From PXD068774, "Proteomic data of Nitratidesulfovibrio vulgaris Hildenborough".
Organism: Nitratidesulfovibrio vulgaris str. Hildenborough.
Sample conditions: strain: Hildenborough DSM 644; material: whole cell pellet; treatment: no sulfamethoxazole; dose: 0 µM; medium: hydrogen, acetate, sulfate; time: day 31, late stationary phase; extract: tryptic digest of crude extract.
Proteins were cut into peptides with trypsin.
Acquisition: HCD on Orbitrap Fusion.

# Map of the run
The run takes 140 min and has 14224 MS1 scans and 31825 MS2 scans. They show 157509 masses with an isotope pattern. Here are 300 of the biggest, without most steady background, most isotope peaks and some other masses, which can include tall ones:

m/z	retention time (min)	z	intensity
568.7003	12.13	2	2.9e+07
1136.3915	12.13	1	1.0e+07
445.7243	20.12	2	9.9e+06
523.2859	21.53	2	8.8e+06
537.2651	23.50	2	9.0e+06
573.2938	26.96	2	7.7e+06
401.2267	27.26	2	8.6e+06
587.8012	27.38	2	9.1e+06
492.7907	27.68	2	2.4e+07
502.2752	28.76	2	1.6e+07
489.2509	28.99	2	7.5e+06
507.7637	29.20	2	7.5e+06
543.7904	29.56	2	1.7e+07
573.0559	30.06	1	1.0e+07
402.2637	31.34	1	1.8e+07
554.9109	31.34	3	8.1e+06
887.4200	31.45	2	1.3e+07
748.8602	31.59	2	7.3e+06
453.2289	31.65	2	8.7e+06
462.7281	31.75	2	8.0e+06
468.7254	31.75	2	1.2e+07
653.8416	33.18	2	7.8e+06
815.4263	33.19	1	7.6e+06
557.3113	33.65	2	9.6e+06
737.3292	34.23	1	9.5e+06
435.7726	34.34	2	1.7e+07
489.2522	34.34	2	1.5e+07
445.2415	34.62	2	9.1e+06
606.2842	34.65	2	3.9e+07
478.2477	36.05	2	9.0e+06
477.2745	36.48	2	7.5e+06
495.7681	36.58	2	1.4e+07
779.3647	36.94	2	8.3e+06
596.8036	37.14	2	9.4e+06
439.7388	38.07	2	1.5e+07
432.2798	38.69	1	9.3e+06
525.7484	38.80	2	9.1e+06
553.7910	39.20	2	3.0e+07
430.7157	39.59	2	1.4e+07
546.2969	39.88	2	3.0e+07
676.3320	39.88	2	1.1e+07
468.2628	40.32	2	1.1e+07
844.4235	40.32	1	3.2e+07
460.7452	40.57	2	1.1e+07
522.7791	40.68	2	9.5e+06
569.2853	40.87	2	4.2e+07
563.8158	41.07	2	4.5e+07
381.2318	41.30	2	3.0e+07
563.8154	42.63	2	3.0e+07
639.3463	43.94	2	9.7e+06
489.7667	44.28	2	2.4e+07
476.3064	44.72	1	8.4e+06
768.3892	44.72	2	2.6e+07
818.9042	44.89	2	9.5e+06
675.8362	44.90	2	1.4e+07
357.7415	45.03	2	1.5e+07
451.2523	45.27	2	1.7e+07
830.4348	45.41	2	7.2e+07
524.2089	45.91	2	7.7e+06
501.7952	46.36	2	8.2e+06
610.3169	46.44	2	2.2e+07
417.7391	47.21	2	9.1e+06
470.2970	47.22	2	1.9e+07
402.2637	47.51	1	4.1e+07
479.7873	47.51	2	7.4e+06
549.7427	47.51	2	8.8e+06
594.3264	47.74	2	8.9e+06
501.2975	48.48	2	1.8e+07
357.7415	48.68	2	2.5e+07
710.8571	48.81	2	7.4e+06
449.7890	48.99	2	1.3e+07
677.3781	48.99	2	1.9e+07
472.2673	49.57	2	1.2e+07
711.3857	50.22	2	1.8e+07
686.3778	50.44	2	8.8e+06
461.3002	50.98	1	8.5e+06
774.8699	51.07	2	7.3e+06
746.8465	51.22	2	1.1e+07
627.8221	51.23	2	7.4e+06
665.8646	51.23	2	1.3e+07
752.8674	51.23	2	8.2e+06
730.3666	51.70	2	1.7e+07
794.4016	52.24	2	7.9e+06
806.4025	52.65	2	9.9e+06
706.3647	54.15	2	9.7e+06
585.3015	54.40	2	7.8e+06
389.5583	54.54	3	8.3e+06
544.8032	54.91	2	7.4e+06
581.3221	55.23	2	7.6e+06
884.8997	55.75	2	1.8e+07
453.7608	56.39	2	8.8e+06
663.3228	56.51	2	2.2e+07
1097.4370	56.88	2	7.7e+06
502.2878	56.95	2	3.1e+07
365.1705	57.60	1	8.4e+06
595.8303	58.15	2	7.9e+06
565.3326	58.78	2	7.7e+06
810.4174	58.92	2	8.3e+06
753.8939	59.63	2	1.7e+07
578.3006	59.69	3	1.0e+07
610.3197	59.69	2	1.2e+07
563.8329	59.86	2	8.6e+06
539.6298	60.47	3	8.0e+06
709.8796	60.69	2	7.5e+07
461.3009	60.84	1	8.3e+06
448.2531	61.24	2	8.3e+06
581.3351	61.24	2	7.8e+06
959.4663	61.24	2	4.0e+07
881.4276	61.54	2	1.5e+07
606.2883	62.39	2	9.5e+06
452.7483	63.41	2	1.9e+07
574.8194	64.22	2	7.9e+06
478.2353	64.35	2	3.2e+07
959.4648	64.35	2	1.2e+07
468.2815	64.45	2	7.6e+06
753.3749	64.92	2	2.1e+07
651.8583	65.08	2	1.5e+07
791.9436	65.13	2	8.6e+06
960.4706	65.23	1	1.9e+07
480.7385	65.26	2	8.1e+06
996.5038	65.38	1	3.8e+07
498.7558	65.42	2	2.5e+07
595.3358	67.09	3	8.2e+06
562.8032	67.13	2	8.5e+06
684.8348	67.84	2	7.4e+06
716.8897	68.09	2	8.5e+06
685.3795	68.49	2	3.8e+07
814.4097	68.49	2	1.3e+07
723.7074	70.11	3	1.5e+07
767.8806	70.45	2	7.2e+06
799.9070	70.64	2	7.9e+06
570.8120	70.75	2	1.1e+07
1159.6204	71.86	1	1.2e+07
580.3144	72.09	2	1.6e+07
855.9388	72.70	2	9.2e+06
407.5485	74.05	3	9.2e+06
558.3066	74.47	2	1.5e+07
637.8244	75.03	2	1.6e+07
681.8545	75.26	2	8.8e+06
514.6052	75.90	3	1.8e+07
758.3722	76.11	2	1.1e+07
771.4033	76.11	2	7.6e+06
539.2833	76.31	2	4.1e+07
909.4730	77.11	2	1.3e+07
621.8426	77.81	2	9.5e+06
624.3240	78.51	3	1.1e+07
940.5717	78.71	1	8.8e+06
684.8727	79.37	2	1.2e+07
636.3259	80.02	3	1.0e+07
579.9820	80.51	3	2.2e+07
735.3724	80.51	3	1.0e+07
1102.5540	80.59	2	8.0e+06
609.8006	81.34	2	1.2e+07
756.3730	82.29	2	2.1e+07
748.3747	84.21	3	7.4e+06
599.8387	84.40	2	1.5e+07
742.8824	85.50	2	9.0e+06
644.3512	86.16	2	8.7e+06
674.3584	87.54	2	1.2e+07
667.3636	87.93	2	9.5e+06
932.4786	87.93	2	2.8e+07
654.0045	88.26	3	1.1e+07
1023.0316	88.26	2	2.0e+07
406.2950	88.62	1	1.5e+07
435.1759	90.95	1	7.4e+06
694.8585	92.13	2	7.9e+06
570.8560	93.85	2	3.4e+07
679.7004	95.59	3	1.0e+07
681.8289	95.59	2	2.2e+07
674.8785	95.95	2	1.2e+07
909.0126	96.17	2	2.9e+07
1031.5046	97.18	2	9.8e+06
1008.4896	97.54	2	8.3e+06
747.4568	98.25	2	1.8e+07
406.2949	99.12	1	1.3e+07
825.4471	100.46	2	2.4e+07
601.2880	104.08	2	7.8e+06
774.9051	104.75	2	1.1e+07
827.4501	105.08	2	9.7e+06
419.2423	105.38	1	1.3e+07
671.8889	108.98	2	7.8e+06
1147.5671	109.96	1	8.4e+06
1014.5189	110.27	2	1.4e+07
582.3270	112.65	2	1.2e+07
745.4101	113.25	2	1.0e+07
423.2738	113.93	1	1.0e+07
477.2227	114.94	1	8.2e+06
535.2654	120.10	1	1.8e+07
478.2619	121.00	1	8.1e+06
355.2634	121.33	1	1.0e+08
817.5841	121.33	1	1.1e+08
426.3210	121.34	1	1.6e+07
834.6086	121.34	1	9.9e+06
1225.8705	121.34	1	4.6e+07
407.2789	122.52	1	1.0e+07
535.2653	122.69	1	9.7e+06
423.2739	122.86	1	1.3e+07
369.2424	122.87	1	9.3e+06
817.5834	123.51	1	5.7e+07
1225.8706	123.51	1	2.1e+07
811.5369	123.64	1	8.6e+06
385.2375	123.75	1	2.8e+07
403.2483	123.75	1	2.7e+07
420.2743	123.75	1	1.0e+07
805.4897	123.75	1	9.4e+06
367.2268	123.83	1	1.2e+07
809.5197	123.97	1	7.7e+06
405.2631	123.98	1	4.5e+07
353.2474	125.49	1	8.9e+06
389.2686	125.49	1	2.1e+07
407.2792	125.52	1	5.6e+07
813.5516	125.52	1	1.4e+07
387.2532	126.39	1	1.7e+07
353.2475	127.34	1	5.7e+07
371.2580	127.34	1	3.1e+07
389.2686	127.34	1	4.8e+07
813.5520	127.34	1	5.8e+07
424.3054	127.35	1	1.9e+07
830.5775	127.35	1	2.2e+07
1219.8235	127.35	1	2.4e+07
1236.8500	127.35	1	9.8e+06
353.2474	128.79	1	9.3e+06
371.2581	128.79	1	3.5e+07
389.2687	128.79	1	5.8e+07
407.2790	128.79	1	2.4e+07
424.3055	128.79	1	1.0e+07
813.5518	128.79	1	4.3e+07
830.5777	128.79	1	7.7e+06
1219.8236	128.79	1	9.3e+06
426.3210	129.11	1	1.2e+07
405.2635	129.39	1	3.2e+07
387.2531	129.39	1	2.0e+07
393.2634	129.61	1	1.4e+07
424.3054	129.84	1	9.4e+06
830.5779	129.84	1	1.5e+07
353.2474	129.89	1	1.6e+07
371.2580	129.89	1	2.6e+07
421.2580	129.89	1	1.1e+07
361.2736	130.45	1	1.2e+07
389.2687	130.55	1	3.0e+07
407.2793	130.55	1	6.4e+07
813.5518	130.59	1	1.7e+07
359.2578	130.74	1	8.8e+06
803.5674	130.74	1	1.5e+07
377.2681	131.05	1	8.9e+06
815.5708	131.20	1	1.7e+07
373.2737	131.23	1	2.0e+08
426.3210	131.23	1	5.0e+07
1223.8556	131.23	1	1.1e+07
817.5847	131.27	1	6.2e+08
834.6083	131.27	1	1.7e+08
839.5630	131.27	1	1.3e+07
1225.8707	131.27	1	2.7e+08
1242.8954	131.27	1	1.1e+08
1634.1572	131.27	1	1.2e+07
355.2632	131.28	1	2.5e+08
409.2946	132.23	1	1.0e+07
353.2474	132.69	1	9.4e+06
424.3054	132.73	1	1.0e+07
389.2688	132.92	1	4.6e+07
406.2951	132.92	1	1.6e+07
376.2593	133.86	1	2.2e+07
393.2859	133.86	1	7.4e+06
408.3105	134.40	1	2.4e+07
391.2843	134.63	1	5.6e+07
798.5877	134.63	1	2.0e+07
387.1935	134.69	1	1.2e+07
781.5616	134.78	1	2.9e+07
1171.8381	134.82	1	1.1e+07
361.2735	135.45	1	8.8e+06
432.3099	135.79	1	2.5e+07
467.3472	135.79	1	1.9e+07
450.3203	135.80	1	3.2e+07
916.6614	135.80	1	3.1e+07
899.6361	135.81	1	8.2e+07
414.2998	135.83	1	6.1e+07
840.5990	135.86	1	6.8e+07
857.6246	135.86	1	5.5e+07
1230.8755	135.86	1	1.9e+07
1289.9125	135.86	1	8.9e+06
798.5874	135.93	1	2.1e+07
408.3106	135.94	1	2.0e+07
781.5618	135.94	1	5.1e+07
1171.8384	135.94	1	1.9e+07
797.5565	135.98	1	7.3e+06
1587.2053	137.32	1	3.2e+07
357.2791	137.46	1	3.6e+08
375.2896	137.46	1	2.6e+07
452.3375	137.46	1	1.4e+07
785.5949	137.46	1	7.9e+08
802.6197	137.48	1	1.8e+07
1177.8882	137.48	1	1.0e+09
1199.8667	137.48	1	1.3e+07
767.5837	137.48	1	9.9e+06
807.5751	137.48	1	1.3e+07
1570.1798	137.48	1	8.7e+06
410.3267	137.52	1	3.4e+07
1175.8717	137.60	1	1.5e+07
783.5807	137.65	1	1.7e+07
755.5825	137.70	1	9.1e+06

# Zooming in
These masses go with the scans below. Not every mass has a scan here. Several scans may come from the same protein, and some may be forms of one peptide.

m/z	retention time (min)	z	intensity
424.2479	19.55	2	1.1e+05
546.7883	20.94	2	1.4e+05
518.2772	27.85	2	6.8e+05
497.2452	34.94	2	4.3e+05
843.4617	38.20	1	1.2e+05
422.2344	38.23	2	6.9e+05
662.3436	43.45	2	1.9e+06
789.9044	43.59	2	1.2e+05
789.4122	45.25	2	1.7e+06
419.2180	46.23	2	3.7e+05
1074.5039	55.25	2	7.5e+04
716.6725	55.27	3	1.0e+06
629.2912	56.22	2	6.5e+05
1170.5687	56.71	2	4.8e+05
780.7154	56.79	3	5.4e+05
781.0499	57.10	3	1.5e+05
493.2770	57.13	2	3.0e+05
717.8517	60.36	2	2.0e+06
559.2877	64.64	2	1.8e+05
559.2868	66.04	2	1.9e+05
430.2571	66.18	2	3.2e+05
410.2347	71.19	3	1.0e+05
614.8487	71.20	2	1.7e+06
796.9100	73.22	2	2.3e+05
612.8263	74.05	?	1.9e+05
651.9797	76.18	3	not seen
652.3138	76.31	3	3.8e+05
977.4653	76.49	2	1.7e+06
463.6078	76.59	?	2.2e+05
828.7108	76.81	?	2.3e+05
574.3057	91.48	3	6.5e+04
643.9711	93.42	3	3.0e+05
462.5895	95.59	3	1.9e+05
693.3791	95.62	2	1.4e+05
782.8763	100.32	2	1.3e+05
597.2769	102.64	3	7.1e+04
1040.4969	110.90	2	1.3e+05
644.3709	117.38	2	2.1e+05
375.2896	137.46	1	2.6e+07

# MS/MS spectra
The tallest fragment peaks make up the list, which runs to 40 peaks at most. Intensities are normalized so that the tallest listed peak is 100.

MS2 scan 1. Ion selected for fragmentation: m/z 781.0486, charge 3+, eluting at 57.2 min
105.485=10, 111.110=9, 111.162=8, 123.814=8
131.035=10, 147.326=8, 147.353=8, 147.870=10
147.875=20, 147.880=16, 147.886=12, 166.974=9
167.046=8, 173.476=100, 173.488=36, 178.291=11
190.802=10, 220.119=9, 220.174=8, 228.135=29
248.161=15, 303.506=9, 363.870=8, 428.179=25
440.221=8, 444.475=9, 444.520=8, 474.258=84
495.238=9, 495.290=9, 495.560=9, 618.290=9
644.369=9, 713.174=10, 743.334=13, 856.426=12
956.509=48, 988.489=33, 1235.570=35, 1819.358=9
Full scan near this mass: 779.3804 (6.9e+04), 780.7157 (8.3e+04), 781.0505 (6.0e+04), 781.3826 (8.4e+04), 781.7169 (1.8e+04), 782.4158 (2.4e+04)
Sequence: NGGDTANLLTPSAGDPNTGIPETK picked at isotope +1 (90%)
From: Formate dehydrogenase, alpha subunit, selenocysteine-containing (fdnG-1, Q72EJ1)
Ion assignments: 248.161 -> y2, 428.179 -> internal DPNT, 474.258 -> y4, 644.369 -> y6, 743.334 -> b8, 856.426 -> b9, 956.509 -> y9

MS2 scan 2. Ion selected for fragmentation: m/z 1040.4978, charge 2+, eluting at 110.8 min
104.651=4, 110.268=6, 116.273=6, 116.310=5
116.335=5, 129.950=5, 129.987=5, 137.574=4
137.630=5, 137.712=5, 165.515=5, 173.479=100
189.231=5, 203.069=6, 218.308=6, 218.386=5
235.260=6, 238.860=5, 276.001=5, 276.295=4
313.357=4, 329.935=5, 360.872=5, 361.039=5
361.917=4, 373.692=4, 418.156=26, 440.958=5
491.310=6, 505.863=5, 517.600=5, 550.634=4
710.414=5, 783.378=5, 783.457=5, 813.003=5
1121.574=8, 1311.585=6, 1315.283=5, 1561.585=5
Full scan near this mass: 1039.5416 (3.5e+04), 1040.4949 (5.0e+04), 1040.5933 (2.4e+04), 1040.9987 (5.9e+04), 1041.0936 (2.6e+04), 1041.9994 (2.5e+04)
Sequence: C(cam)AWLVEAEPQIFC(cam)EISK (60%)
From: Formate dehydrogenase, alpha subunit, selenocysteine-containing (fdnG-1, Q72EJ1), if the peptide is right
Ion assignments: 418.156 -> b3, 783.378 -> y6, 1121.574 -> y9

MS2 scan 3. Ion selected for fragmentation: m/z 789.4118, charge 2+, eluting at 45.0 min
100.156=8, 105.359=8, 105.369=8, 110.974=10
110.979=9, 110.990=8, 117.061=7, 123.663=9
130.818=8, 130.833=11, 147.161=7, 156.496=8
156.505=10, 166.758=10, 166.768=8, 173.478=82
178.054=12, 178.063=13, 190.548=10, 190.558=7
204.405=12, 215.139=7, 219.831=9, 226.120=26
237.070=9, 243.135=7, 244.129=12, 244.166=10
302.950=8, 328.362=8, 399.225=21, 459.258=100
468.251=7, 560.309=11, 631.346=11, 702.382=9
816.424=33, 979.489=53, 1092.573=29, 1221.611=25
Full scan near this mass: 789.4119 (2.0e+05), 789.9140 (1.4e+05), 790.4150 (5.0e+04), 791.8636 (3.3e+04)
Sequence: AATLELYNAATPQSK (99%)
From: Formate dehydrogenase, alpha subunit, selenocysteine-containing (fdnG-1, Q72EJ1)
Ion assignments: 215.139 -> internal TL, 226.120 -> b3-H2O, 243.135 -> internal LE, 244.129 -> b3, 459.258 -> y4, 468.251 -> b5-H2O, 560.309 -> y5, 631.346 -> y6, 702.382 -> y7, 816.424 -> y8, 979.489 -> y9, 1092.573 -> y10, 1221.611 -> y11

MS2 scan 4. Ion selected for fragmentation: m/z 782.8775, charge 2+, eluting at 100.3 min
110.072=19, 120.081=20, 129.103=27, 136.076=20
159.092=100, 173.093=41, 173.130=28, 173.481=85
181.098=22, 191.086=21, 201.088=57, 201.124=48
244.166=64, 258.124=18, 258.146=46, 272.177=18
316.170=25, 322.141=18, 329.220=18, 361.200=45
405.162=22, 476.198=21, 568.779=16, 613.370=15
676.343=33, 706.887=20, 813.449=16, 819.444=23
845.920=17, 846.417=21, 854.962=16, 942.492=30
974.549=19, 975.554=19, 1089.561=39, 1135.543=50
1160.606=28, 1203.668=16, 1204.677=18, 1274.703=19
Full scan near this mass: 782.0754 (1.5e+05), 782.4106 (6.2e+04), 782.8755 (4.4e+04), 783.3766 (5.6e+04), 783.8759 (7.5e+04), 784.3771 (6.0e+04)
Sequence: SMWAFELDANGVPK (90%)
From: Formate dehydrogenase, alpha subunit, selenocysteine-containing (fdnG-1, Q72EJ1)
Ion assignments: 120.081 -> imm. F, 129.103 -> y1-H2O, 159.092 -> imm. W, 191.086 -> a2, 244.166 -> y2, 405.162 -> b3, 476.198 -> b4, 813.449 -> y8, 942.492 -> y9, 1089.561 -> y10, 1160.606 -> y11

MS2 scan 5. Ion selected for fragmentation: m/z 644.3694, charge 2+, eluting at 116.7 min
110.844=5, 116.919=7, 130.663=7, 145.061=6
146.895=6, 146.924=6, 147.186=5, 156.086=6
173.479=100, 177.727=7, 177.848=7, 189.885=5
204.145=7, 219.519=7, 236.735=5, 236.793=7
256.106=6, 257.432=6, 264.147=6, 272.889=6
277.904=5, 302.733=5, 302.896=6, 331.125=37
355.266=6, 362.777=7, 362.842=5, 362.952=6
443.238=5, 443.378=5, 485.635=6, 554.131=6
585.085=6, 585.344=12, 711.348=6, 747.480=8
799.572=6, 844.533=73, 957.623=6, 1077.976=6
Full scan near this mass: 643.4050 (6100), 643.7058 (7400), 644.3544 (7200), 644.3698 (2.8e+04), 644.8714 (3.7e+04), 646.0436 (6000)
Sequence: SGADIPFLGGLIK (90%)
From: Formate dehydrogenase, alpha subunit, selenocysteine-containing (fdnG-1, Q72EJ1)
Ion assignments: 145.061 -> b2, 331.125 -> b4, 585.344 -> internal PFLGGL, 747.480 -> y7, 844.533 -> y8, 957.623 -> y9

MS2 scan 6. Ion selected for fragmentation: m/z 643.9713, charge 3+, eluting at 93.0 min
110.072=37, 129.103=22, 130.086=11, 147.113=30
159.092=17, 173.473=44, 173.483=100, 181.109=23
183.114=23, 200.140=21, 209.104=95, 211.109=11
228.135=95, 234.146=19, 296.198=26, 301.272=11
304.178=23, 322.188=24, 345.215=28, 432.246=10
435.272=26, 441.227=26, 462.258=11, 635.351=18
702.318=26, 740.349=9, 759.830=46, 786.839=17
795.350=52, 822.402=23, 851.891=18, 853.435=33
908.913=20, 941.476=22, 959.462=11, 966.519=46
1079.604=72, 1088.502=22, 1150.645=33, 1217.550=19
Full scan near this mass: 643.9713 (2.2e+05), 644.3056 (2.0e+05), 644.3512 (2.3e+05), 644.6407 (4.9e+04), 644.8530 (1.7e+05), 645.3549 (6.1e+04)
Sequence: LNIADWEEHNEFSPTK (99%)
From: Formate dehydrogenase, alpha subunit, selenocysteine-containing (fdnG-1, Q72EJ1)
Ion assignments: 110.072 -> imm. H, 129.103 -> y1-H2O, 130.086 -> y1-NH3, 147.113 -> y1, 159.092 -> imm. W, 200.140 -> a2, 211.109 -> b2-NH3, 228.135 -> b2, 345.215 -> y3, 432.246 -> y4, 702.318 -> y11²⁺, 759.830 -> y12²⁺, 786.839 -> y13-NH3²⁺, 795.350 -> y13²⁺, 822.402 -> y7, 851.891 -> y14²⁺, 908.913 -> y15²⁺, 959.462 -> y8, 1088.502 -> y9, 1217.550 -> y10

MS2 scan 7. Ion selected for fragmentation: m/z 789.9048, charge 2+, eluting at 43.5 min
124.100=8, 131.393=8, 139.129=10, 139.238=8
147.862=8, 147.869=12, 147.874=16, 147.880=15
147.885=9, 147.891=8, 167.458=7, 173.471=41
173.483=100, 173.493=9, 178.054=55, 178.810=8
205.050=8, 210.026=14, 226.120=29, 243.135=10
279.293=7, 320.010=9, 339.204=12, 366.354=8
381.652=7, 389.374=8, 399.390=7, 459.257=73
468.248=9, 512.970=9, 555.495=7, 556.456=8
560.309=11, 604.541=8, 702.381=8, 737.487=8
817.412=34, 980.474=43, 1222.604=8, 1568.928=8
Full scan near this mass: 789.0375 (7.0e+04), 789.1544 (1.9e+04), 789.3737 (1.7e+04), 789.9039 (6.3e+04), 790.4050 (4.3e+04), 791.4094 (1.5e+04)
Relative to scan 3, this peptide measures about 0.99 Da heavier. Shared peaks include scan 3's y4, y5 and y7. Shifted by that mass: that scan's y8 to 817.412, y9 to 980.474, y11 to 1222.604.
Sequence: AATLELYN(deam)AATPQSK (90%)
From: Formate dehydrogenase, alpha subunit, selenocysteine-containing (fdnG-1, Q72EJ1)
Ion assignments: 226.120 -> b3-H2O, 339.204 -> b4-H2O, 459.257 -> y4, 468.248 -> b5-H2O, 560.309 -> y5, 702.381 -> y7, 817.412 -> y8, 980.474 -> y9, 1222.604 -> y11

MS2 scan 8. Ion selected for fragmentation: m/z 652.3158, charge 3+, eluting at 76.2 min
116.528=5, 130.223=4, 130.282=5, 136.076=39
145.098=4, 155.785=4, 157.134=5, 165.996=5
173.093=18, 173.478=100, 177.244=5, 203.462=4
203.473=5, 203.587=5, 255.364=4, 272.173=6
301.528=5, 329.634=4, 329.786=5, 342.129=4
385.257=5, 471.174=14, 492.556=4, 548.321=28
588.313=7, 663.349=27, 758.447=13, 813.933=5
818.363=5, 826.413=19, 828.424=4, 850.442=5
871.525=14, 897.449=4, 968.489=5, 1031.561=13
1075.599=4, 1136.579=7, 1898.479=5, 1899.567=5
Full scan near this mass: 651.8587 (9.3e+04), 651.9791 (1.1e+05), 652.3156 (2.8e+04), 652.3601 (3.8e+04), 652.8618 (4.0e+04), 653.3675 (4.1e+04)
Sequence: ALYPDEEPAAAYDYLPR picked at isotope +1 (99%)
From: Formate dehydrogenase, alpha subunit, selenocysteine-containing (fdnG-1, Q72EJ1)
Ion assignments: 136.076 -> imm. Y, 157.134 -> a2, 272.173 -> y2, 342.129 -> internal PDE, 385.257 -> y3, 471.174 -> internal PDEE, 548.321 -> y4, 663.349 -> y5, 818.363 -> b7, 826.413 -> y6, 897.449 -> y7, 968.489 -> y8, 1136.579 -> y10

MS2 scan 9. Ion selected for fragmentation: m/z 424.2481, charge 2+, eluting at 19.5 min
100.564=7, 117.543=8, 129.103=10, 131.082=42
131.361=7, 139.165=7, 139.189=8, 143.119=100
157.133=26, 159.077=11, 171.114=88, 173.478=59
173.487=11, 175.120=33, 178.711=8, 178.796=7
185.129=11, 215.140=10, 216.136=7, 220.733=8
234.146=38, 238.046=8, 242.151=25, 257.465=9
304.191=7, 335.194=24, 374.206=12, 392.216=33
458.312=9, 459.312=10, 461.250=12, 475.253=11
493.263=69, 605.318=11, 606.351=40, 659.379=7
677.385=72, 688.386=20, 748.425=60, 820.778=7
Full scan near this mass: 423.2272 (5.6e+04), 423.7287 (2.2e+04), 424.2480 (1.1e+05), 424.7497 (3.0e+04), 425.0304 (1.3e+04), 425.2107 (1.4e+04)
Sequence: VAAITGTSK (99%)
From: Formate dehydrogenase, alpha subunit, selenocysteine-containing (fdnG-1, Q72EJ1)
Ion assignments: 129.103 -> y1-H2O, 131.082 -> internal TG-CO, 143.119 -> a2, 157.133 -> internal AI-CO, 159.077 -> internal TG, 171.114 -> b2, 185.129 -> internal AI, 215.140 -> internal IT, 216.136 -> y2-H2O, 234.146 -> y2, 242.151 -> b3, 335.194 -> y3, 374.206 -> y4-H2O, 392.216 -> y4, 475.253 -> y5-H2O, 493.263 -> y5, 606.351 -> y6, 659.379 -> y7-H2O, 677.385 -> y7, 748.425 -> y8

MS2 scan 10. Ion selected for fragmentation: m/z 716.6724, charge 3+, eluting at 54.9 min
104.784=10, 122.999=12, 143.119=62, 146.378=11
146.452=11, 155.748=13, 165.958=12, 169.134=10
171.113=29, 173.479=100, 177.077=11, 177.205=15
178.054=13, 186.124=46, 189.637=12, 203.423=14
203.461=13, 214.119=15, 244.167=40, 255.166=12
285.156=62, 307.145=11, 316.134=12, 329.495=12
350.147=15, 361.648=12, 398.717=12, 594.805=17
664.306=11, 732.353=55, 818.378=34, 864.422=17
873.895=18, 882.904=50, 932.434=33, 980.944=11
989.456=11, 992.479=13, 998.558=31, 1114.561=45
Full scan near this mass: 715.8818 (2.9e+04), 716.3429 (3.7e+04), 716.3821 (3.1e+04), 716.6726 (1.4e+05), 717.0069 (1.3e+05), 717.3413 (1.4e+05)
Sequence: AVNVEGDPDHPINEGSLC(cam)PK (90%)
From: Formate dehydrogenase, alpha subunit, selenocysteine-containing (fdnG-1, Q72EJ1)
Ion assignments: 143.119 -> a2, 171.113 -> b2, 186.124 -> internal VN-CO, 214.119 -> internal VN, 244.167 -> y2, 285.156 -> b3, 350.147 -> internal PDH, 732.353 -> y13²⁺, 818.378 -> y15²⁺, 873.895 -> y16-H2O²⁺, 882.904 -> y16²⁺, 932.434 -> y17²⁺, 980.944 -> y18-NH3²⁺, 989.456 -> y18²⁺, 1114.561 -> y10

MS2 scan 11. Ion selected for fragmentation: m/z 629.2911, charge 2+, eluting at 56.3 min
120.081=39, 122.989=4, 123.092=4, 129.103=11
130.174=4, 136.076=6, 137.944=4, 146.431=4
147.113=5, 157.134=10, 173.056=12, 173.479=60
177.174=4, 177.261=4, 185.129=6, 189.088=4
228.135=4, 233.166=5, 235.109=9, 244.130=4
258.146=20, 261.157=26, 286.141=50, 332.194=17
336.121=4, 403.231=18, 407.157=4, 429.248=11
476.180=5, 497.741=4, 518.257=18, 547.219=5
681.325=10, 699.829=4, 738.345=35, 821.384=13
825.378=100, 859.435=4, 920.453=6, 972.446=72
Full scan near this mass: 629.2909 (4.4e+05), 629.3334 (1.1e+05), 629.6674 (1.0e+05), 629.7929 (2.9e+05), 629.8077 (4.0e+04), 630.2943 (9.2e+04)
Sequence: DGLFSGYDAANK (99%)
From: Formate dehydrogenase, alpha subunit, selenocysteine-containing (fdnG-1, Q72EJ1)
Ion assignments: 120.081 -> imm. F, 129.103 -> y1-H2O, 136.076 -> imm. Y, 147.113 -> y1, 173.056 -> b2, 235.109 -> internal FS, 244.130 -> y2-NH3, 258.146 -> a3, 261.157 -> y2, 286.141 -> b3, 332.194 -> y3, 336.121 -> internal GYD, 403.231 -> y4, 407.157 -> internal GYDA, 518.257 -> y5, 681.325 -> y6, 738.345 -> y7, 825.378 -> y8, 972.446 -> y9

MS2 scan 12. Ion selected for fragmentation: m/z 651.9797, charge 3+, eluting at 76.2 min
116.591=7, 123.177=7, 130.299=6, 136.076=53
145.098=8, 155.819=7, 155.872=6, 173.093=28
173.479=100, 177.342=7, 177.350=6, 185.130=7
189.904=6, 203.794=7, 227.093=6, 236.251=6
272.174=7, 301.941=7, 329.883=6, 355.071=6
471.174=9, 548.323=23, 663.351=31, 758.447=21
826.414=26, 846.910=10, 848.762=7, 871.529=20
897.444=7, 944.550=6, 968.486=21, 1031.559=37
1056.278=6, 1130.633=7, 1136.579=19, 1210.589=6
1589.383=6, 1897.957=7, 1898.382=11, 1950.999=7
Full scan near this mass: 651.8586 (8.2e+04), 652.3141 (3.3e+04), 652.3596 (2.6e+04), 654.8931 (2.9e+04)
Sequence: ALYPDEEPAAAYDYLPR (99%)
From: Formate dehydrogenase, alpha subunit, selenocysteine-containing (fdnG-1, Q72EJ1)
Ion assignments: 136.076 -> imm. Y, 185.130 -> b2, 272.174 -> y2, 471.174 -> internal PDEE, 548.323 -> y4, 663.351 -> y5, 826.414 -> y6, 897.444 -> y7, 968.486 -> y8, 1136.579 -> y10
Looks chimeric with: TAVC(cam)IDAILAQK (2+), giving 173.093 -> b2, 758.447 -> y7, 871.529 -> y8, 1031.559 -> y9, 1130.633 -> y10

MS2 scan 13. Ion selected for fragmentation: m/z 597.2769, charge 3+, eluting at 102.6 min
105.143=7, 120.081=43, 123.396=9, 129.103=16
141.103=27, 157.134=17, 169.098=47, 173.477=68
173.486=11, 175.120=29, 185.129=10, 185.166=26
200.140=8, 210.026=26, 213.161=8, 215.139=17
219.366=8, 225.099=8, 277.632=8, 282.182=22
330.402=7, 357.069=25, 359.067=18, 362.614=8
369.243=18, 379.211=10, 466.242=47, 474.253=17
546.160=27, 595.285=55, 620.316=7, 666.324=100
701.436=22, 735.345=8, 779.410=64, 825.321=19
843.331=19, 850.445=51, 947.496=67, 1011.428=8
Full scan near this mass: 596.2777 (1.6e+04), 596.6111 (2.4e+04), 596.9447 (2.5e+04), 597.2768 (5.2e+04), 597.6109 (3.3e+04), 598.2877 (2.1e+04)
Sequence: IUH(cam)SPTVPALAESFGR (40%); (cam)-IUHSPTVPALAESFGR (30%)
From: Formate dehydrogenase, alpha subunit, selenocysteine-containing (fdnG-1, Q72EJ1), if the peptide is right
Ion assignments, taking the likeliest candidate: 120.081 -> imm. F, 141.103 -> internal PA-CO, 157.134 -> internal AL-CO, 169.098 -> internal PA, 175.120 -> y1, 185.129 -> internal AL, 282.182 -> internal PAL, 379.211 -> y3, 466.242 -> y4, 474.253 -> y9²⁺, 546.160 -> b4, 595.285 -> y5, 666.324 -> y6, 779.410 -> y7, 825.321 -> b7-H2O, 843.331 -> b7, 850.445 -> y8, 947.496 -> y9, 1011.428 -> b9

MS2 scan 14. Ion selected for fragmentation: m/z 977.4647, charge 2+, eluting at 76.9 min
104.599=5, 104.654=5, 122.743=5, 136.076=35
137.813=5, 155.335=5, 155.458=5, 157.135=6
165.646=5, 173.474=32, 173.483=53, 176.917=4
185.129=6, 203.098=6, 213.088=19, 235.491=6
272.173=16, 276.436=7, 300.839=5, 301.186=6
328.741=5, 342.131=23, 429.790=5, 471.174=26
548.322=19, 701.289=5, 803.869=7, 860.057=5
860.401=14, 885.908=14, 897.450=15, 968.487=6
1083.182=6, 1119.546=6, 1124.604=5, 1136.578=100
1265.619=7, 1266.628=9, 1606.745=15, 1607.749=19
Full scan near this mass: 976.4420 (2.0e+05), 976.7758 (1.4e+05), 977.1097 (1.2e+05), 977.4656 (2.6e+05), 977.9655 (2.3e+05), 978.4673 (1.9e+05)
Same neutral mass as scan 12, at another charge. The peaks in common include scan 12's b2, y2, y4, y7, y8 and y10.
Sequence: ALYPDEEPAAAYDYLPR (99%)
From: Formate dehydrogenase, alpha subunit, selenocysteine-containing (fdnG-1, Q72EJ1)
Ion assignments: 136.076 -> imm. Y, 157.135 -> a2, 185.129 -> b2, 213.088 -> internal PD, 272.173 -> y2, 342.131 -> internal PDE, 471.174 -> internal PDEE, 548.322 -> y4, 803.869 -> y14²⁺, 897.450 -> y7, 968.487 -> y8, 1119.546 -> y10-NH3, 1136.578 -> y10, 1265.619 -> y11, 1266.628 -> y11+i, 1606.745 -> y14, 1607.749 -> y14+i

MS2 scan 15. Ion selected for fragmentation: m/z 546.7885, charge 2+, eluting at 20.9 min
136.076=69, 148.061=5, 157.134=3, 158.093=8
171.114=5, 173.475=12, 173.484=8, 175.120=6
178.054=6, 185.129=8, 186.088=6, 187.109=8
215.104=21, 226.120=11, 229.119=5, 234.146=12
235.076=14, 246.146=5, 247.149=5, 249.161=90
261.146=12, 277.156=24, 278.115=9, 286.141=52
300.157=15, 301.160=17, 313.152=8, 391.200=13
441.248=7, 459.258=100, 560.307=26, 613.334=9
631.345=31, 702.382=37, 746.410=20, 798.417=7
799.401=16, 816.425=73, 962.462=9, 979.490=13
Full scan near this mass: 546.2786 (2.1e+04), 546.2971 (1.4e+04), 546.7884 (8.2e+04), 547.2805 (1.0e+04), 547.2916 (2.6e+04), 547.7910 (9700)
Relative to scan 3, the neutral mass is about 485.25 Da lighter. Shared peaks include that scan's y4, y5, y6, y7, y8 and y9.
Sequence: LYNAATPQSK (99%)
From: Formate dehydrogenase, alpha subunit, selenocysteine-containing (fdnG-1, Q72EJ1)
Ion assignments: 136.076 -> imm. Y, 158.093 -> internal NA-CO, 186.088 -> internal NA, 226.120 -> internal PQ, 234.146 -> y2, 249.161 -> a2, 277.156 -> b2, 278.115 -> internal YN, 313.152 -> internal PQS, 391.200 -> b3, 441.248 -> y4-H2O, 459.258 -> y4, 560.307 -> y5, 613.334 -> y6-H2O, 631.345 -> y6, 702.382 -> y7, 798.417 -> y8-H2O, 799.401 -> y8-NH3, 816.425 -> y8, 962.462 -> y9-NH3, 979.490 -> y9

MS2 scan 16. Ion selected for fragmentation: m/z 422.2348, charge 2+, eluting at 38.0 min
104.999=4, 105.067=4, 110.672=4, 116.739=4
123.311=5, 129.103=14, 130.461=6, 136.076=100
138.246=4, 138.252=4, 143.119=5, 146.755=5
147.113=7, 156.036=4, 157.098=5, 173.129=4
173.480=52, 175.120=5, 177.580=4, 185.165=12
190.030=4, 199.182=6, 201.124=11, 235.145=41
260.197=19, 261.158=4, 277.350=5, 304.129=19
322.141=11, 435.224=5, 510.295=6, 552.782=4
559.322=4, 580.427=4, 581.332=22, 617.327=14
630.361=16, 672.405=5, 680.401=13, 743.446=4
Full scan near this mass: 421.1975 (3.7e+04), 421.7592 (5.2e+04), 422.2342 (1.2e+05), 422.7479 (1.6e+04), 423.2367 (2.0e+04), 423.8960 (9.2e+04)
Sequence: YVASYLK (99%)
From: Formate dehydrogenase, alpha subunit, selenocysteine-containing (fdnG-1, Q72EJ1)
Ion assignments: 129.103 -> y1-H2O, 136.076 -> imm. Y, 147.113 -> y1, 235.145 -> a2, 260.197 -> y2, 304.129 -> internal ASY-H2O, 322.141 -> internal ASY, 435.224 -> internal ASYL, 510.295 -> y4, 581.332 -> y5, 680.401 -> y6

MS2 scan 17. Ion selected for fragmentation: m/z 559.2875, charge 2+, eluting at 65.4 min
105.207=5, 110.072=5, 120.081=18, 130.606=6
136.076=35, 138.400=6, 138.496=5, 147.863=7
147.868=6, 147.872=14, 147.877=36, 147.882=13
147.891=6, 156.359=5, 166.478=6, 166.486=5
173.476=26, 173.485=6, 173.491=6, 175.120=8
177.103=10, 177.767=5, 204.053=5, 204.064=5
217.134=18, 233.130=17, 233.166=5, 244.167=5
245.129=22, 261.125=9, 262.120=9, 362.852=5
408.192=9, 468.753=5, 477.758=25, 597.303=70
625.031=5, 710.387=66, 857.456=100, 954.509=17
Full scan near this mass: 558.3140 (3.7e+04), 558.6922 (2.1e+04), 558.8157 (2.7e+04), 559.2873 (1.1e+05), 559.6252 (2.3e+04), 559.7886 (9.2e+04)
Sequence: YPFIGTTYR (99%)
From: Formate dehydrogenase, alpha subunit, selenocysteine-containing (fdnG-1, Q72EJ1)
Ion assignments: 120.081 -> imm. F, 136.076 -> imm. Y, 175.120 -> y1, 217.134 -> internal PF-CO, 233.130 -> a2, 245.129 -> internal PF, 261.125 -> b2, 408.192 -> b3, 468.753 -> y8-H2O²⁺, 477.758 -> y8²⁺, 597.303 -> y5, 710.387 -> y6, 857.456 -> y7, 954.509 -> y8

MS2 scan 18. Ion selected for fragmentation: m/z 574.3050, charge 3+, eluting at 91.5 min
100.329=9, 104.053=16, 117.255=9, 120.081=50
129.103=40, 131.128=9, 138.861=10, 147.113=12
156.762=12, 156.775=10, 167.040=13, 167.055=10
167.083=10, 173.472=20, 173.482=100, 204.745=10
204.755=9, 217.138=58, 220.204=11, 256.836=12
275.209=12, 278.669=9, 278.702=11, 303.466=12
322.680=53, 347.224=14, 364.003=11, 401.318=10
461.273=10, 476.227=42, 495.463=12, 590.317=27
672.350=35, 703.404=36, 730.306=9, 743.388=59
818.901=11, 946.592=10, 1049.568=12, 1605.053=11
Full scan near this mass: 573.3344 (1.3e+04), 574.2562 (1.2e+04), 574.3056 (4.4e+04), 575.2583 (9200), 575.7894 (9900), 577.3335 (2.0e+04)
Sequence: (pyro)-QLHNPVAFQIEGEKK (99%)
From: Formate dehydrogenase, alpha subunit, selenocysteine-containing (fdnG-1, Q72EJ1)
Ion assignments: 120.081 -> imm. F, 129.103 -> y1-H2O, 147.113 -> y1, 275.209 -> y2, 461.273 -> y4, 476.227 -> b4, 590.317 -> y5, 672.350 -> b6, 703.404 -> y6, 743.388 -> b7, 1049.568 -> y9

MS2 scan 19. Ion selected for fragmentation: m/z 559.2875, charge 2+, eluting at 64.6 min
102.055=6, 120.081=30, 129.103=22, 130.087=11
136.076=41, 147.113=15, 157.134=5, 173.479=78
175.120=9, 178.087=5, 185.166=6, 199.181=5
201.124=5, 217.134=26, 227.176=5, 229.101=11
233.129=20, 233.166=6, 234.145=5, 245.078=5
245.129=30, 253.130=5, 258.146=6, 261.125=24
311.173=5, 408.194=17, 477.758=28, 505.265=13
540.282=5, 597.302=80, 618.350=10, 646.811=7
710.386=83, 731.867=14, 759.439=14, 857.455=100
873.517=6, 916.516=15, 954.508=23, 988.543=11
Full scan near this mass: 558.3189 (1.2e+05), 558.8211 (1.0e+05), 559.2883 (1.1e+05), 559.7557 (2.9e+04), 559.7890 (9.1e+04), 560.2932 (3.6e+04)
Same precursor as scan 17. Recurring here: scan 17's b2, b3, y1, y5, y6, y7, y8 and y8²⁺.
Sequence: YPFIGTTYR (99%)
From: Formate dehydrogenase, alpha subunit, selenocysteine-containing (fdnG-1, Q72EJ1)
Ion assignments: 120.081 -> imm. F, 136.076 -> imm. Y, 175.120 -> y1, 217.134 -> internal PF-CO, 233.129 -> a2, 245.129 -> internal PF, 261.125 -> b2, 408.194 -> b3, 477.758 -> y8²⁺, 540.282 -> y4, 597.302 -> y5, 710.386 -> y6, 857.455 -> y7, 954.508 -> y8

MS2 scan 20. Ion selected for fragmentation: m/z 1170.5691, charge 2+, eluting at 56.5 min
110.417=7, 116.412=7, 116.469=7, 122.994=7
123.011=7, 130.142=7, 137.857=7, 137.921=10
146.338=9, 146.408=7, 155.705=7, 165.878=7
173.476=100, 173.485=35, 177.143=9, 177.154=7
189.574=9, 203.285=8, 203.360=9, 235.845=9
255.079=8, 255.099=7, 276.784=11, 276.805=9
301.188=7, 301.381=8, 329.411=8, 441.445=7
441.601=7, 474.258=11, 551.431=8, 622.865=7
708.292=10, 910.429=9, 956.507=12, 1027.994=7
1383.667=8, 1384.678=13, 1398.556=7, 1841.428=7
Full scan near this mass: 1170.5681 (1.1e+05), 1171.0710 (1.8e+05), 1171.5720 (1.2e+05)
Sequence: NGGDTANLLTPSAGDPNTGIPETK (60%)
From: Formate dehydrogenase, alpha subunit, selenocysteine-containing (fdnG-1, Q72EJ1), if the peptide is right
Ion assignments: 474.258 -> y4, 956.507 -> y9, 1383.667 -> y14, 1384.678 -> y14+i

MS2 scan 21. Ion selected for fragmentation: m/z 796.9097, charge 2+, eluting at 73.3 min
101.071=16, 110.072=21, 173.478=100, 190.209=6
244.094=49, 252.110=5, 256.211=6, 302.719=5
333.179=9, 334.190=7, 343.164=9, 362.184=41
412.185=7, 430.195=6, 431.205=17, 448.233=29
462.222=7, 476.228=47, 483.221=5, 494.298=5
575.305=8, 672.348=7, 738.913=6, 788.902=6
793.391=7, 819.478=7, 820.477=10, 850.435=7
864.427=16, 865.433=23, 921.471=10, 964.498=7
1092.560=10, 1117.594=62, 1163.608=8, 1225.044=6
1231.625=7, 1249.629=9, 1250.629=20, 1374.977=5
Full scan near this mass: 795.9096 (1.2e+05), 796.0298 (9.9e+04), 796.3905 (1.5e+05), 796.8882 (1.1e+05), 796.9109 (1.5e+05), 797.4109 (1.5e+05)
Compared with scan 18, this peptide measures about 128.09 Da lighter. The peaks in common include scan 18's b4 and b6. Shifted by that mass: scan 18's y4 to 333.179 (y3 here), y5 to 462.222 (y4 here), y6 to 575.305 (y5 here), y9 to 921.471 (y8 here).
Sequence: (pyro)-QLHNPVAFQIEGEK (99%)
From: Formate dehydrogenase, alpha subunit, selenocysteine-containing (fdnG-1, Q72EJ1)
Ion assignments: 101.071 -> imm. Q, 110.072 -> imm. H, 333.179 -> y3, 334.190 -> a3, 362.184 -> b3, 448.233 -> a4, 462.222 -> y4, 476.228 -> b4, 575.305 -> y5, 672.348 -> b6, 850.435 -> y7, 921.471 -> y8, 1117.594 -> y10

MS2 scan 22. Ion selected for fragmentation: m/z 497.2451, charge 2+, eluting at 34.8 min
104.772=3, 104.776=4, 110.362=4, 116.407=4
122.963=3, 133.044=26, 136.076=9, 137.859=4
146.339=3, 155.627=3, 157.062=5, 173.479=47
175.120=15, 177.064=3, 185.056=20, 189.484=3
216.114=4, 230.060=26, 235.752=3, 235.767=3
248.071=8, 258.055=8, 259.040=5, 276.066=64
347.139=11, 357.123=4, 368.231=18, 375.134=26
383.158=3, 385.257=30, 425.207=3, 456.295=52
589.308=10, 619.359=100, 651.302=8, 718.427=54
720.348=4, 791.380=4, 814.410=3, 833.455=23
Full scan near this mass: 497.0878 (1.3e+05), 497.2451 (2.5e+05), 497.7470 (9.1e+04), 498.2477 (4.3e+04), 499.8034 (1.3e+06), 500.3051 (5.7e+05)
Sequence: C(cam)DVYAPIR (99%)
From: Formate dehydrogenase, alpha subunit, selenocysteine-containing (fdnG-1, Q72EJ1)
Ion assignments: 133.044 -> a1, 136.076 -> imm. Y, 175.120 -> y1, 248.071 -> a2, 258.055 -> b2-H2O, 276.066 -> b2, 347.139 -> a3, 357.123 -> b3-H2O, 368.231 -> y3-NH3, 375.134 -> b3, 385.257 -> y3, 456.295 -> y4, 619.359 -> y5, 718.427 -> y6, 833.455 -> y7

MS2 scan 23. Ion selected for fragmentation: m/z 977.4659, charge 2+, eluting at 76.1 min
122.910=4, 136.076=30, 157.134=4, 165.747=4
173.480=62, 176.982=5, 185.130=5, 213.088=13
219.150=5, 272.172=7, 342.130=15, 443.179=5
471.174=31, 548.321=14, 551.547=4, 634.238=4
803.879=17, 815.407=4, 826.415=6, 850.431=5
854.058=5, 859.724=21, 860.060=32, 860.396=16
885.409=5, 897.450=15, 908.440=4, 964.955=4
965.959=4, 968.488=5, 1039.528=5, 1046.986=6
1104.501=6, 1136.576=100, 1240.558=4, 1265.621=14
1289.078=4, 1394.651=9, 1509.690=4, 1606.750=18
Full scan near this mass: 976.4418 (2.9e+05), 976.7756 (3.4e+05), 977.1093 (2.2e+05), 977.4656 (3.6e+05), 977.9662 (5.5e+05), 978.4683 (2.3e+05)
Same neutral mass as scan 12, at another charge and at about the same time. The peaks in common include that scan's b2, y2, y4, y6, y7, y8 and y10.
Sequence: ALYPDEEPAAAYDYLPR (99%)
From: Formate dehydrogenase, alpha subunit, selenocysteine-containing (fdnG-1, Q72EJ1)
Ion assignments: 136.076 -> imm. Y, 157.134 -> a2, 185.130 -> b2, 213.088 -> internal PD, 272.172 -> y2, 342.130 -> internal PDE, 471.174 -> internal PDEE, 548.321 -> y4, 803.879 -> y14²⁺, 826.415 -> y6, 885.409 -> y15²⁺, 897.450 -> y7, 968.488 -> y8, 1039.528 -> y9, 1136.576 -> y10, 1265.621 -> y11, 1394.651 -> y12, 1509.690 -> y13, 1606.750 -> y14

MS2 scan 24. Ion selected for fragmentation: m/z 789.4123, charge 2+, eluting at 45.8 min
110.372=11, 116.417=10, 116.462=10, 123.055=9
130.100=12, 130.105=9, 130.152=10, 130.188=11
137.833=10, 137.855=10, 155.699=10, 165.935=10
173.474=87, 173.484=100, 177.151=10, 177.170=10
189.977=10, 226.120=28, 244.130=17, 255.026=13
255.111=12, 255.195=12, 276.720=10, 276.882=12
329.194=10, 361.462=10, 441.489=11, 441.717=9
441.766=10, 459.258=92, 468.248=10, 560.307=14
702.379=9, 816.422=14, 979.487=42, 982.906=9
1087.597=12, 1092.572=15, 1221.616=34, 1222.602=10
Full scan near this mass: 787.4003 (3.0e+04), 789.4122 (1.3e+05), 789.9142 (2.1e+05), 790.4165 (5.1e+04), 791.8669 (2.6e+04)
The same precursor as scan 3. Recurring here: scan 3's b3, y4, y5, y7, y8, y9, y10 and y11.
Sequence: AATLELYNAATPQSK (99%)
From: Formate dehydrogenase, alpha subunit, selenocysteine-containing (fdnG-1, Q72EJ1)
Ion assignments: 226.120 -> b3-H2O, 244.130 -> b3, 459.258 -> y4, 468.248 -> b5-H2O, 560.307 -> y5, 702.379 -> y7, 816.422 -> y8, 979.487 -> y9, 1092.572 -> y10, 1221.616 -> y11

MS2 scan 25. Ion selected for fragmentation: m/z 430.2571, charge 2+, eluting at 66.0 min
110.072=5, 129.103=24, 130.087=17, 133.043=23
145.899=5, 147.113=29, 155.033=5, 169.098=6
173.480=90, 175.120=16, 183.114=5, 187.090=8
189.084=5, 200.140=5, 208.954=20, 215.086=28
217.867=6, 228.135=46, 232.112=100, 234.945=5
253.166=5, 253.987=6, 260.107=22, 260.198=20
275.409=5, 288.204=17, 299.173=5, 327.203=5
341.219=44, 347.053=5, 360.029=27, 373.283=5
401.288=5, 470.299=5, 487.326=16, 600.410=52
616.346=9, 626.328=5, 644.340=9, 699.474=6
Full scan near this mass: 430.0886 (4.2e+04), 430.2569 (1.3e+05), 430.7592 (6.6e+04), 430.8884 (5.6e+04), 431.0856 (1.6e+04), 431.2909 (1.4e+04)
Sequence: C(cam)VINLLK (99%)
From: Formate dehydrogenase, alpha subunit, selenocysteine-containing (fdnG-1, Q72EJ1)
Ion assignments: 129.103 -> y1-H2O, 130.087 -> y1-NH3, 133.043 -> a1, 147.113 -> y1, 200.140 -> internal IN-CO, 228.135 -> internal IN, 232.112 -> a2, 260.107 -> b2, 260.198 -> y2, 327.203 -> internal VIN, 341.219 -> internal INL, 373.283 -> y3, 470.299 -> y4-NH3, 487.326 -> y4, 600.410 -> y5, 699.474 -> y6

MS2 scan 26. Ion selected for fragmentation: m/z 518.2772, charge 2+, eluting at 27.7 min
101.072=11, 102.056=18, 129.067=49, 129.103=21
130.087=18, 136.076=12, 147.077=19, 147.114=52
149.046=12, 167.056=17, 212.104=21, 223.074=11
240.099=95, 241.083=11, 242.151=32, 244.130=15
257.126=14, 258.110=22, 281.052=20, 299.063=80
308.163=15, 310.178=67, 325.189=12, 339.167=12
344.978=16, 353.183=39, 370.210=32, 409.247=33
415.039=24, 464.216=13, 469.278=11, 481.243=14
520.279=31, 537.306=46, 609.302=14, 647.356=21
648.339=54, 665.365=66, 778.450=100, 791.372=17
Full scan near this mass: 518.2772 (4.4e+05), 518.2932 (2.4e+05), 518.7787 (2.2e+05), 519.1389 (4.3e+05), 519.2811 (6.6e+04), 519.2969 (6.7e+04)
Sequence: EQLQQVYK (99%)
From: Formate dehydrogenase, alpha subunit, selenocysteine-containing (fdnG-1, Q72EJ1)
Ion assignments: 101.072 -> imm. Q, 102.056 -> a1, 129.103 -> y1-H2O, 130.087 -> y1-NH3, 136.076 -> imm. Y, 147.114 -> y1, 240.099 -> b2-H2O, 241.083 -> b2-NH3, 242.151 -> internal QL, 257.126 -> internal QQ, 258.110 -> b2, 310.178 -> y2, 353.183 -> b3-H2O, 370.210 -> internal QLQ, 409.247 -> y3, 469.278 -> internal LQQV, 481.243 -> b4-H2O, 520.279 -> y4-NH3, 537.306 -> y4, 609.302 -> b5-H2O, 648.339 -> y5-NH3, 665.365 -> y5, 778.450 -> y6

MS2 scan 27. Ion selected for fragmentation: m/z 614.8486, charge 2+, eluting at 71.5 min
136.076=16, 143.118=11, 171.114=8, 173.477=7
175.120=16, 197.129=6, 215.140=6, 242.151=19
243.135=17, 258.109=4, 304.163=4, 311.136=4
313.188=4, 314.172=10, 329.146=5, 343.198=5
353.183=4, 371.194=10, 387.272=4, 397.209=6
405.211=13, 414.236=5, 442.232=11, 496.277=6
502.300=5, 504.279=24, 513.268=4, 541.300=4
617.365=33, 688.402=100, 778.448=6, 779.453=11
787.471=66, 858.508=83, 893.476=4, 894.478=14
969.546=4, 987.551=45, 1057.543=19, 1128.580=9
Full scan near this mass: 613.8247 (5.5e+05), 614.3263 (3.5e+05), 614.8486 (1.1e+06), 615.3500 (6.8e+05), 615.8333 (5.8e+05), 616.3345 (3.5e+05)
Sequence: GALEAVAIVTER (99%)
From: Formate dehydrogenase, alpha subunit, selenocysteine-containing (fdnG-1, Q72EJ1)
Ion assignments: 175.120 -> y1, 215.140 -> internal LE-CO, 242.151 -> b3, 243.135 -> internal LE, 304.163 -> y2, 314.172 -> internal ALE, 343.198 -> a4, 353.183 -> b4-H2O, 371.194 -> b4, 405.211 -> y3, 414.236 -> a5, 442.232 -> b5, 504.279 -> y4, 541.300 -> b6, 617.365 -> y5, 688.402 -> y6, 787.471 -> y7, 858.508 -> y8, 969.546 -> y9-H2O, 987.551 -> y9
Looks chimeric with: VAYDYLDVIR (2+), giving 171.114 -> b2, 387.272 -> y3, 502.300 -> y4, 778.448 -> y6, 893.476 -> y7

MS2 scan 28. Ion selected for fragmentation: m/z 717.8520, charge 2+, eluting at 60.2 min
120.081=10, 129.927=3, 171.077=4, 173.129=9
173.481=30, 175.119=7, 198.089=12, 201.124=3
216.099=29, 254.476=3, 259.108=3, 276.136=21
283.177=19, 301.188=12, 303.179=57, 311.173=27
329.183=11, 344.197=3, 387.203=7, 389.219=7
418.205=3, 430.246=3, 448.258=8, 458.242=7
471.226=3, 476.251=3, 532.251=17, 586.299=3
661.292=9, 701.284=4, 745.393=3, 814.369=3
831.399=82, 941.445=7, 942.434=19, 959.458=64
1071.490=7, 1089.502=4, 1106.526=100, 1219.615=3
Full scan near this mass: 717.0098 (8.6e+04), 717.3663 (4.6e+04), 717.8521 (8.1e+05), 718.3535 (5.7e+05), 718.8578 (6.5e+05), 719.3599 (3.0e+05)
Sequence: GASIFQLGENDQR (99%)
From: Formate dehydrogenase, alpha subunit, selenocysteine-containing (fdnG-1, Q72EJ1)
Ion assignments: 120.081 -> imm. F, 173.129 -> internal SI-CO, 175.119 -> y1, 198.089 -> b3-H2O, 201.124 -> internal SI, 216.099 -> b3, 276.136 -> internal FQ, 301.188 -> a4, 303.179 -> y2, 311.173 -> b4-H2O, 329.183 -> b4, 389.219 -> internal IFQ, 418.205 -> y3, 448.258 -> a5, 458.242 -> b5-H2O, 471.226 -> y8-H2O²⁺, 476.251 -> b5, 532.251 -> y4, 586.299 -> b6-H2O, 661.292 -> y5, 701.284 -> y6-NH3, 814.369 -> y7-NH3, 831.399 -> y7, 941.445 -> y8-H2O, 942.434 -> y8-NH3, 959.458 -> y8, 1089.502 -> y9-NH3, 1106.526 -> y9, 1219.615 -> y10

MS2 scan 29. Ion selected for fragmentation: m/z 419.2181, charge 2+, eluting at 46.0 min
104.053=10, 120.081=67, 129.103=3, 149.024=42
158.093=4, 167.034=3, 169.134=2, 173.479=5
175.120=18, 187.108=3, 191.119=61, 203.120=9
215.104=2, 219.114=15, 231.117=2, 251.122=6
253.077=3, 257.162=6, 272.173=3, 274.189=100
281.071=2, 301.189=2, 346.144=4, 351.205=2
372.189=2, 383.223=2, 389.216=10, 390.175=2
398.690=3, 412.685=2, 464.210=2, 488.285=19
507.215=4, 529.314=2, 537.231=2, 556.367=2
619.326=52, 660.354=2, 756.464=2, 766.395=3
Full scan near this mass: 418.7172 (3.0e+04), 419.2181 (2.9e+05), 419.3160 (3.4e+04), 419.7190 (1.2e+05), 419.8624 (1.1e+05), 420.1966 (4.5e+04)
Sequence: AFMVDVR (99%)
From: Formate dehydrogenase, alpha subunit, selenocysteine-containing (fdnG-1, Q72EJ1)
Ion assignments: 104.053 -> imm. M, 120.081 -> imm. F, 158.093 -> y1-NH3, 175.120 -> y1, 187.108 -> internal VD-CO, 191.119 -> a2, 203.120 -> internal MV-CO, 215.104 -> internal VD, 219.114 -> b2, 231.117 -> internal MV, 257.162 -> y2-NH3, 274.189 -> y2, 346.144 -> internal MVD, 372.189 -> y3-NH3, 389.216 -> y3, 488.285 -> y4, 619.326 -> y5, 766.395 -> y6

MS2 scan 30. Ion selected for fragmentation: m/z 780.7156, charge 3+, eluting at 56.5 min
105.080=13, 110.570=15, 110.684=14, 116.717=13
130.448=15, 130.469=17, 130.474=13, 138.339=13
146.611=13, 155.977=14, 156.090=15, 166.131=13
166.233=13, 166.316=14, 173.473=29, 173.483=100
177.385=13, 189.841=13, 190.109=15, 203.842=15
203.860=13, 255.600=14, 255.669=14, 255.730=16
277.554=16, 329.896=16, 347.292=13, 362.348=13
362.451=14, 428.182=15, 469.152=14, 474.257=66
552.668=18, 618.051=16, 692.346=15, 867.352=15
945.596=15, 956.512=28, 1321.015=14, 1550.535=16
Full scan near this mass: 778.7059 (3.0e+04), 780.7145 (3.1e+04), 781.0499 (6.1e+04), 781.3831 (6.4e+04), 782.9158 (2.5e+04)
Sequence: NGGDTANLLTPSAGDPNTGIPETK (60%)
From: Formate dehydrogenase, alpha subunit, selenocysteine-containing (fdnG-1, Q72EJ1), if the peptide is right
Ion assignments: 474.257 -> y4, 692.346 -> y14²⁺, 956.512 -> y9

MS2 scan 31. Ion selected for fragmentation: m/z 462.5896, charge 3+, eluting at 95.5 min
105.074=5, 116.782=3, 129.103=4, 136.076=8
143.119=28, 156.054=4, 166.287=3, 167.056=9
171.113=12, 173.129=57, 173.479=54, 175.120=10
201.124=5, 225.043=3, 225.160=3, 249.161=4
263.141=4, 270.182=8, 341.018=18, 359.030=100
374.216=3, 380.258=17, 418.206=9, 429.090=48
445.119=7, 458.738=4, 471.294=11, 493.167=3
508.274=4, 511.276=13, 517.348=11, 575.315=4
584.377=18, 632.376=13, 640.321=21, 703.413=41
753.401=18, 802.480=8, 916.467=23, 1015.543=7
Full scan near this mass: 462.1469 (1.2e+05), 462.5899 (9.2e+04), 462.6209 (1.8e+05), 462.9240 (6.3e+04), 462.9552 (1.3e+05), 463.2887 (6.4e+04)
Sequence: SLGLVYIEHQAR (99%)
From: Formate dehydrogenase, alpha subunit, selenocysteine-containing (fdnG-1, Q72EJ1)
Ion assignments: 136.076 -> imm. Y, 173.129 -> a2, 175.120 -> y1, 201.124 -> b2, 270.182 -> internal GLV, 374.216 -> y3, 458.738 -> y7²⁺, 508.274 -> y8²⁺, 511.276 -> y4, 640.321 -> y5, 753.401 -> y6, 916.467 -> y7, 1015.543 -> y8
Looks chimeric with: KATVALVADTLRK (3+), giving 471.294 -> b5, 517.348 -> y4, 584.377 -> b6, 632.376 -> y5, 703.413 -> y6, 802.480 -> y7

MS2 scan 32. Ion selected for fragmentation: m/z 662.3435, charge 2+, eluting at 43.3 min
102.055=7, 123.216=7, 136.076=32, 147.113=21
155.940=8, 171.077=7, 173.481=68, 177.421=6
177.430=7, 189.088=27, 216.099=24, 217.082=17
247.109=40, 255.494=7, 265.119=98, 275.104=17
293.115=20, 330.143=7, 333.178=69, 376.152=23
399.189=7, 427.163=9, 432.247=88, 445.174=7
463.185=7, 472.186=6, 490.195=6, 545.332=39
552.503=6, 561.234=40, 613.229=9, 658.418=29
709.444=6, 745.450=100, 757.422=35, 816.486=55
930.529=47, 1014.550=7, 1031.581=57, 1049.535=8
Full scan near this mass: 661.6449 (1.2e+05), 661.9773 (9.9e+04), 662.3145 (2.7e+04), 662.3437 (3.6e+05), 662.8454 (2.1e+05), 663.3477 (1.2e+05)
Sequence: EYTNASLIVGEK (99%)
From: Formate dehydrogenase, alpha subunit, selenocysteine-containing (fdnG-1, Q72EJ1)
Ion assignments: 102.055 -> a1, 136.076 -> imm. Y, 147.113 -> y1, 216.099 -> internal TN, 265.119 -> a2, 275.104 -> b2-H2O, 293.115 -> b2, 333.178 -> y3, 376.152 -> b3-H2O, 432.247 -> y4, 490.195 -> b4-H2O, 545.332 -> y5, 561.234 -> b5-H2O, 658.418 -> y6, 745.450 -> y7, 816.486 -> y8, 930.529 -> y9, 1014.550 -> y10-NH3, 1031.581 -> y10

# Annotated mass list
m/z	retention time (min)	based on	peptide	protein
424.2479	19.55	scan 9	VAAITGTSK	fdnG-1
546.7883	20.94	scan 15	LYNAATPQSK	fdnG-1
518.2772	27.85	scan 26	EQLQQVYK	fdnG-1
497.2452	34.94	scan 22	C(cam)DVYAPIR	fdnG-1
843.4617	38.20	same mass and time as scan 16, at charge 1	YVASYLK	fdnG-1
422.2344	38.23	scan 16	YVASYLK	fdnG-1
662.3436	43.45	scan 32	EYTNASLIVGEK	fdnG-1
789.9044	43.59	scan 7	AATLELYN(deam)AATPQSK	fdnG-1
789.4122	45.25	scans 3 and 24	AATLELYNAATPQSK	fdnG-1
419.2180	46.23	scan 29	AFMVDVR	fdnG-1
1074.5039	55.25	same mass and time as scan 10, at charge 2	AVNVEGDPDHPINEGSLC(cam)PK	fdnG-1
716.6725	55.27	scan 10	AVNVEGDPDHPINEGSLC(cam)PK	fdnG-1
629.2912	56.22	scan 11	DGLFSGYDAANK	fdnG-1
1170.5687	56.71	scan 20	NGGDTANLLTPSAGDPNTGIPETK (uncertain)	fdnG-1, if the peptide is right
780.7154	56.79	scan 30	NGGDTANLLTPSAGDPNTGIPETK (uncertain)	fdnG-1, if the peptide is right
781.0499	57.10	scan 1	NGGDTANLLTPSAGDPNTGIPETK picked at isotope +1	fdnG-1
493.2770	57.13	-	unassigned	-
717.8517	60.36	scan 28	GASIFQLGENDQR	fdnG-1
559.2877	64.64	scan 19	YPFIGTTYR	fdnG-1
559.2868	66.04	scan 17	YPFIGTTYR	fdnG-1
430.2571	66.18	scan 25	C(cam)VINLLK	fdnG-1
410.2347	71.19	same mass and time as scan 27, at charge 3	GALEAVAIVTER	fdnG-1
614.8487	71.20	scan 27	GALEAVAIVTER	fdnG-1
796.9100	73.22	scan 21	(pyro)-QLHNPVAFQIEGEK	fdnG-1
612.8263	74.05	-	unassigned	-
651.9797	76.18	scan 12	ALYPDEEPAAAYDYLPR	fdnG-1
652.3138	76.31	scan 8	ALYPDEEPAAAYDYLPR picked at isotope +1	fdnG-1
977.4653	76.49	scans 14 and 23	ALYPDEEPAAAYDYLPR	fdnG-1
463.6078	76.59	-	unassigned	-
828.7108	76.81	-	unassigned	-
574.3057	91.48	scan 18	(pyro)-QLHNPVAFQIEGEKK	fdnG-1
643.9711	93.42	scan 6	LNIADWEEHNEFSPTK	fdnG-1
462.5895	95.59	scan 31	SLGLVYIEHQAR	fdnG-1
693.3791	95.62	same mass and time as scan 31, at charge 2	SLGLVYIEHQAR	fdnG-1
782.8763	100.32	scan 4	SMWAFELDANGVPK	fdnG-1
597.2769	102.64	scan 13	IUH(cam)SPTVPALAESFGR (only a guess)	fdnG-1, if the peptide is right
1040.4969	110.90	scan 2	C(cam)AWLVEAEPQIFC(cam)EISK (uncertain)	fdnG-1, if the peptide is right
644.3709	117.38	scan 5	SGADIPFLGGLIK	fdnG-1
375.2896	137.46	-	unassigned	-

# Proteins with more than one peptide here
- Scans 1, 3, 4, 5, 6, 7, 8, 9, 10, 11, 12, 14, 15, 16, 17, 18, 19, 21, 22, 23, 24, 25, 26, 27, 28, 29, 31 and 32: 22 peptides of Formate dehydrogenase, alpha subunit, selenocysteine-containing (fdnG-1, Q72EJ1). These scans cover residues 71-103, 179-190, 264-284, 299-310, 315-326, 331-344, 354-360, 371-387, 470-484, 498-521, 670-685, 855-869, 876-884, 935-946 and 973-1003 of its 1005 residues. Scans 2, 13, 20 and 30 may belong here too.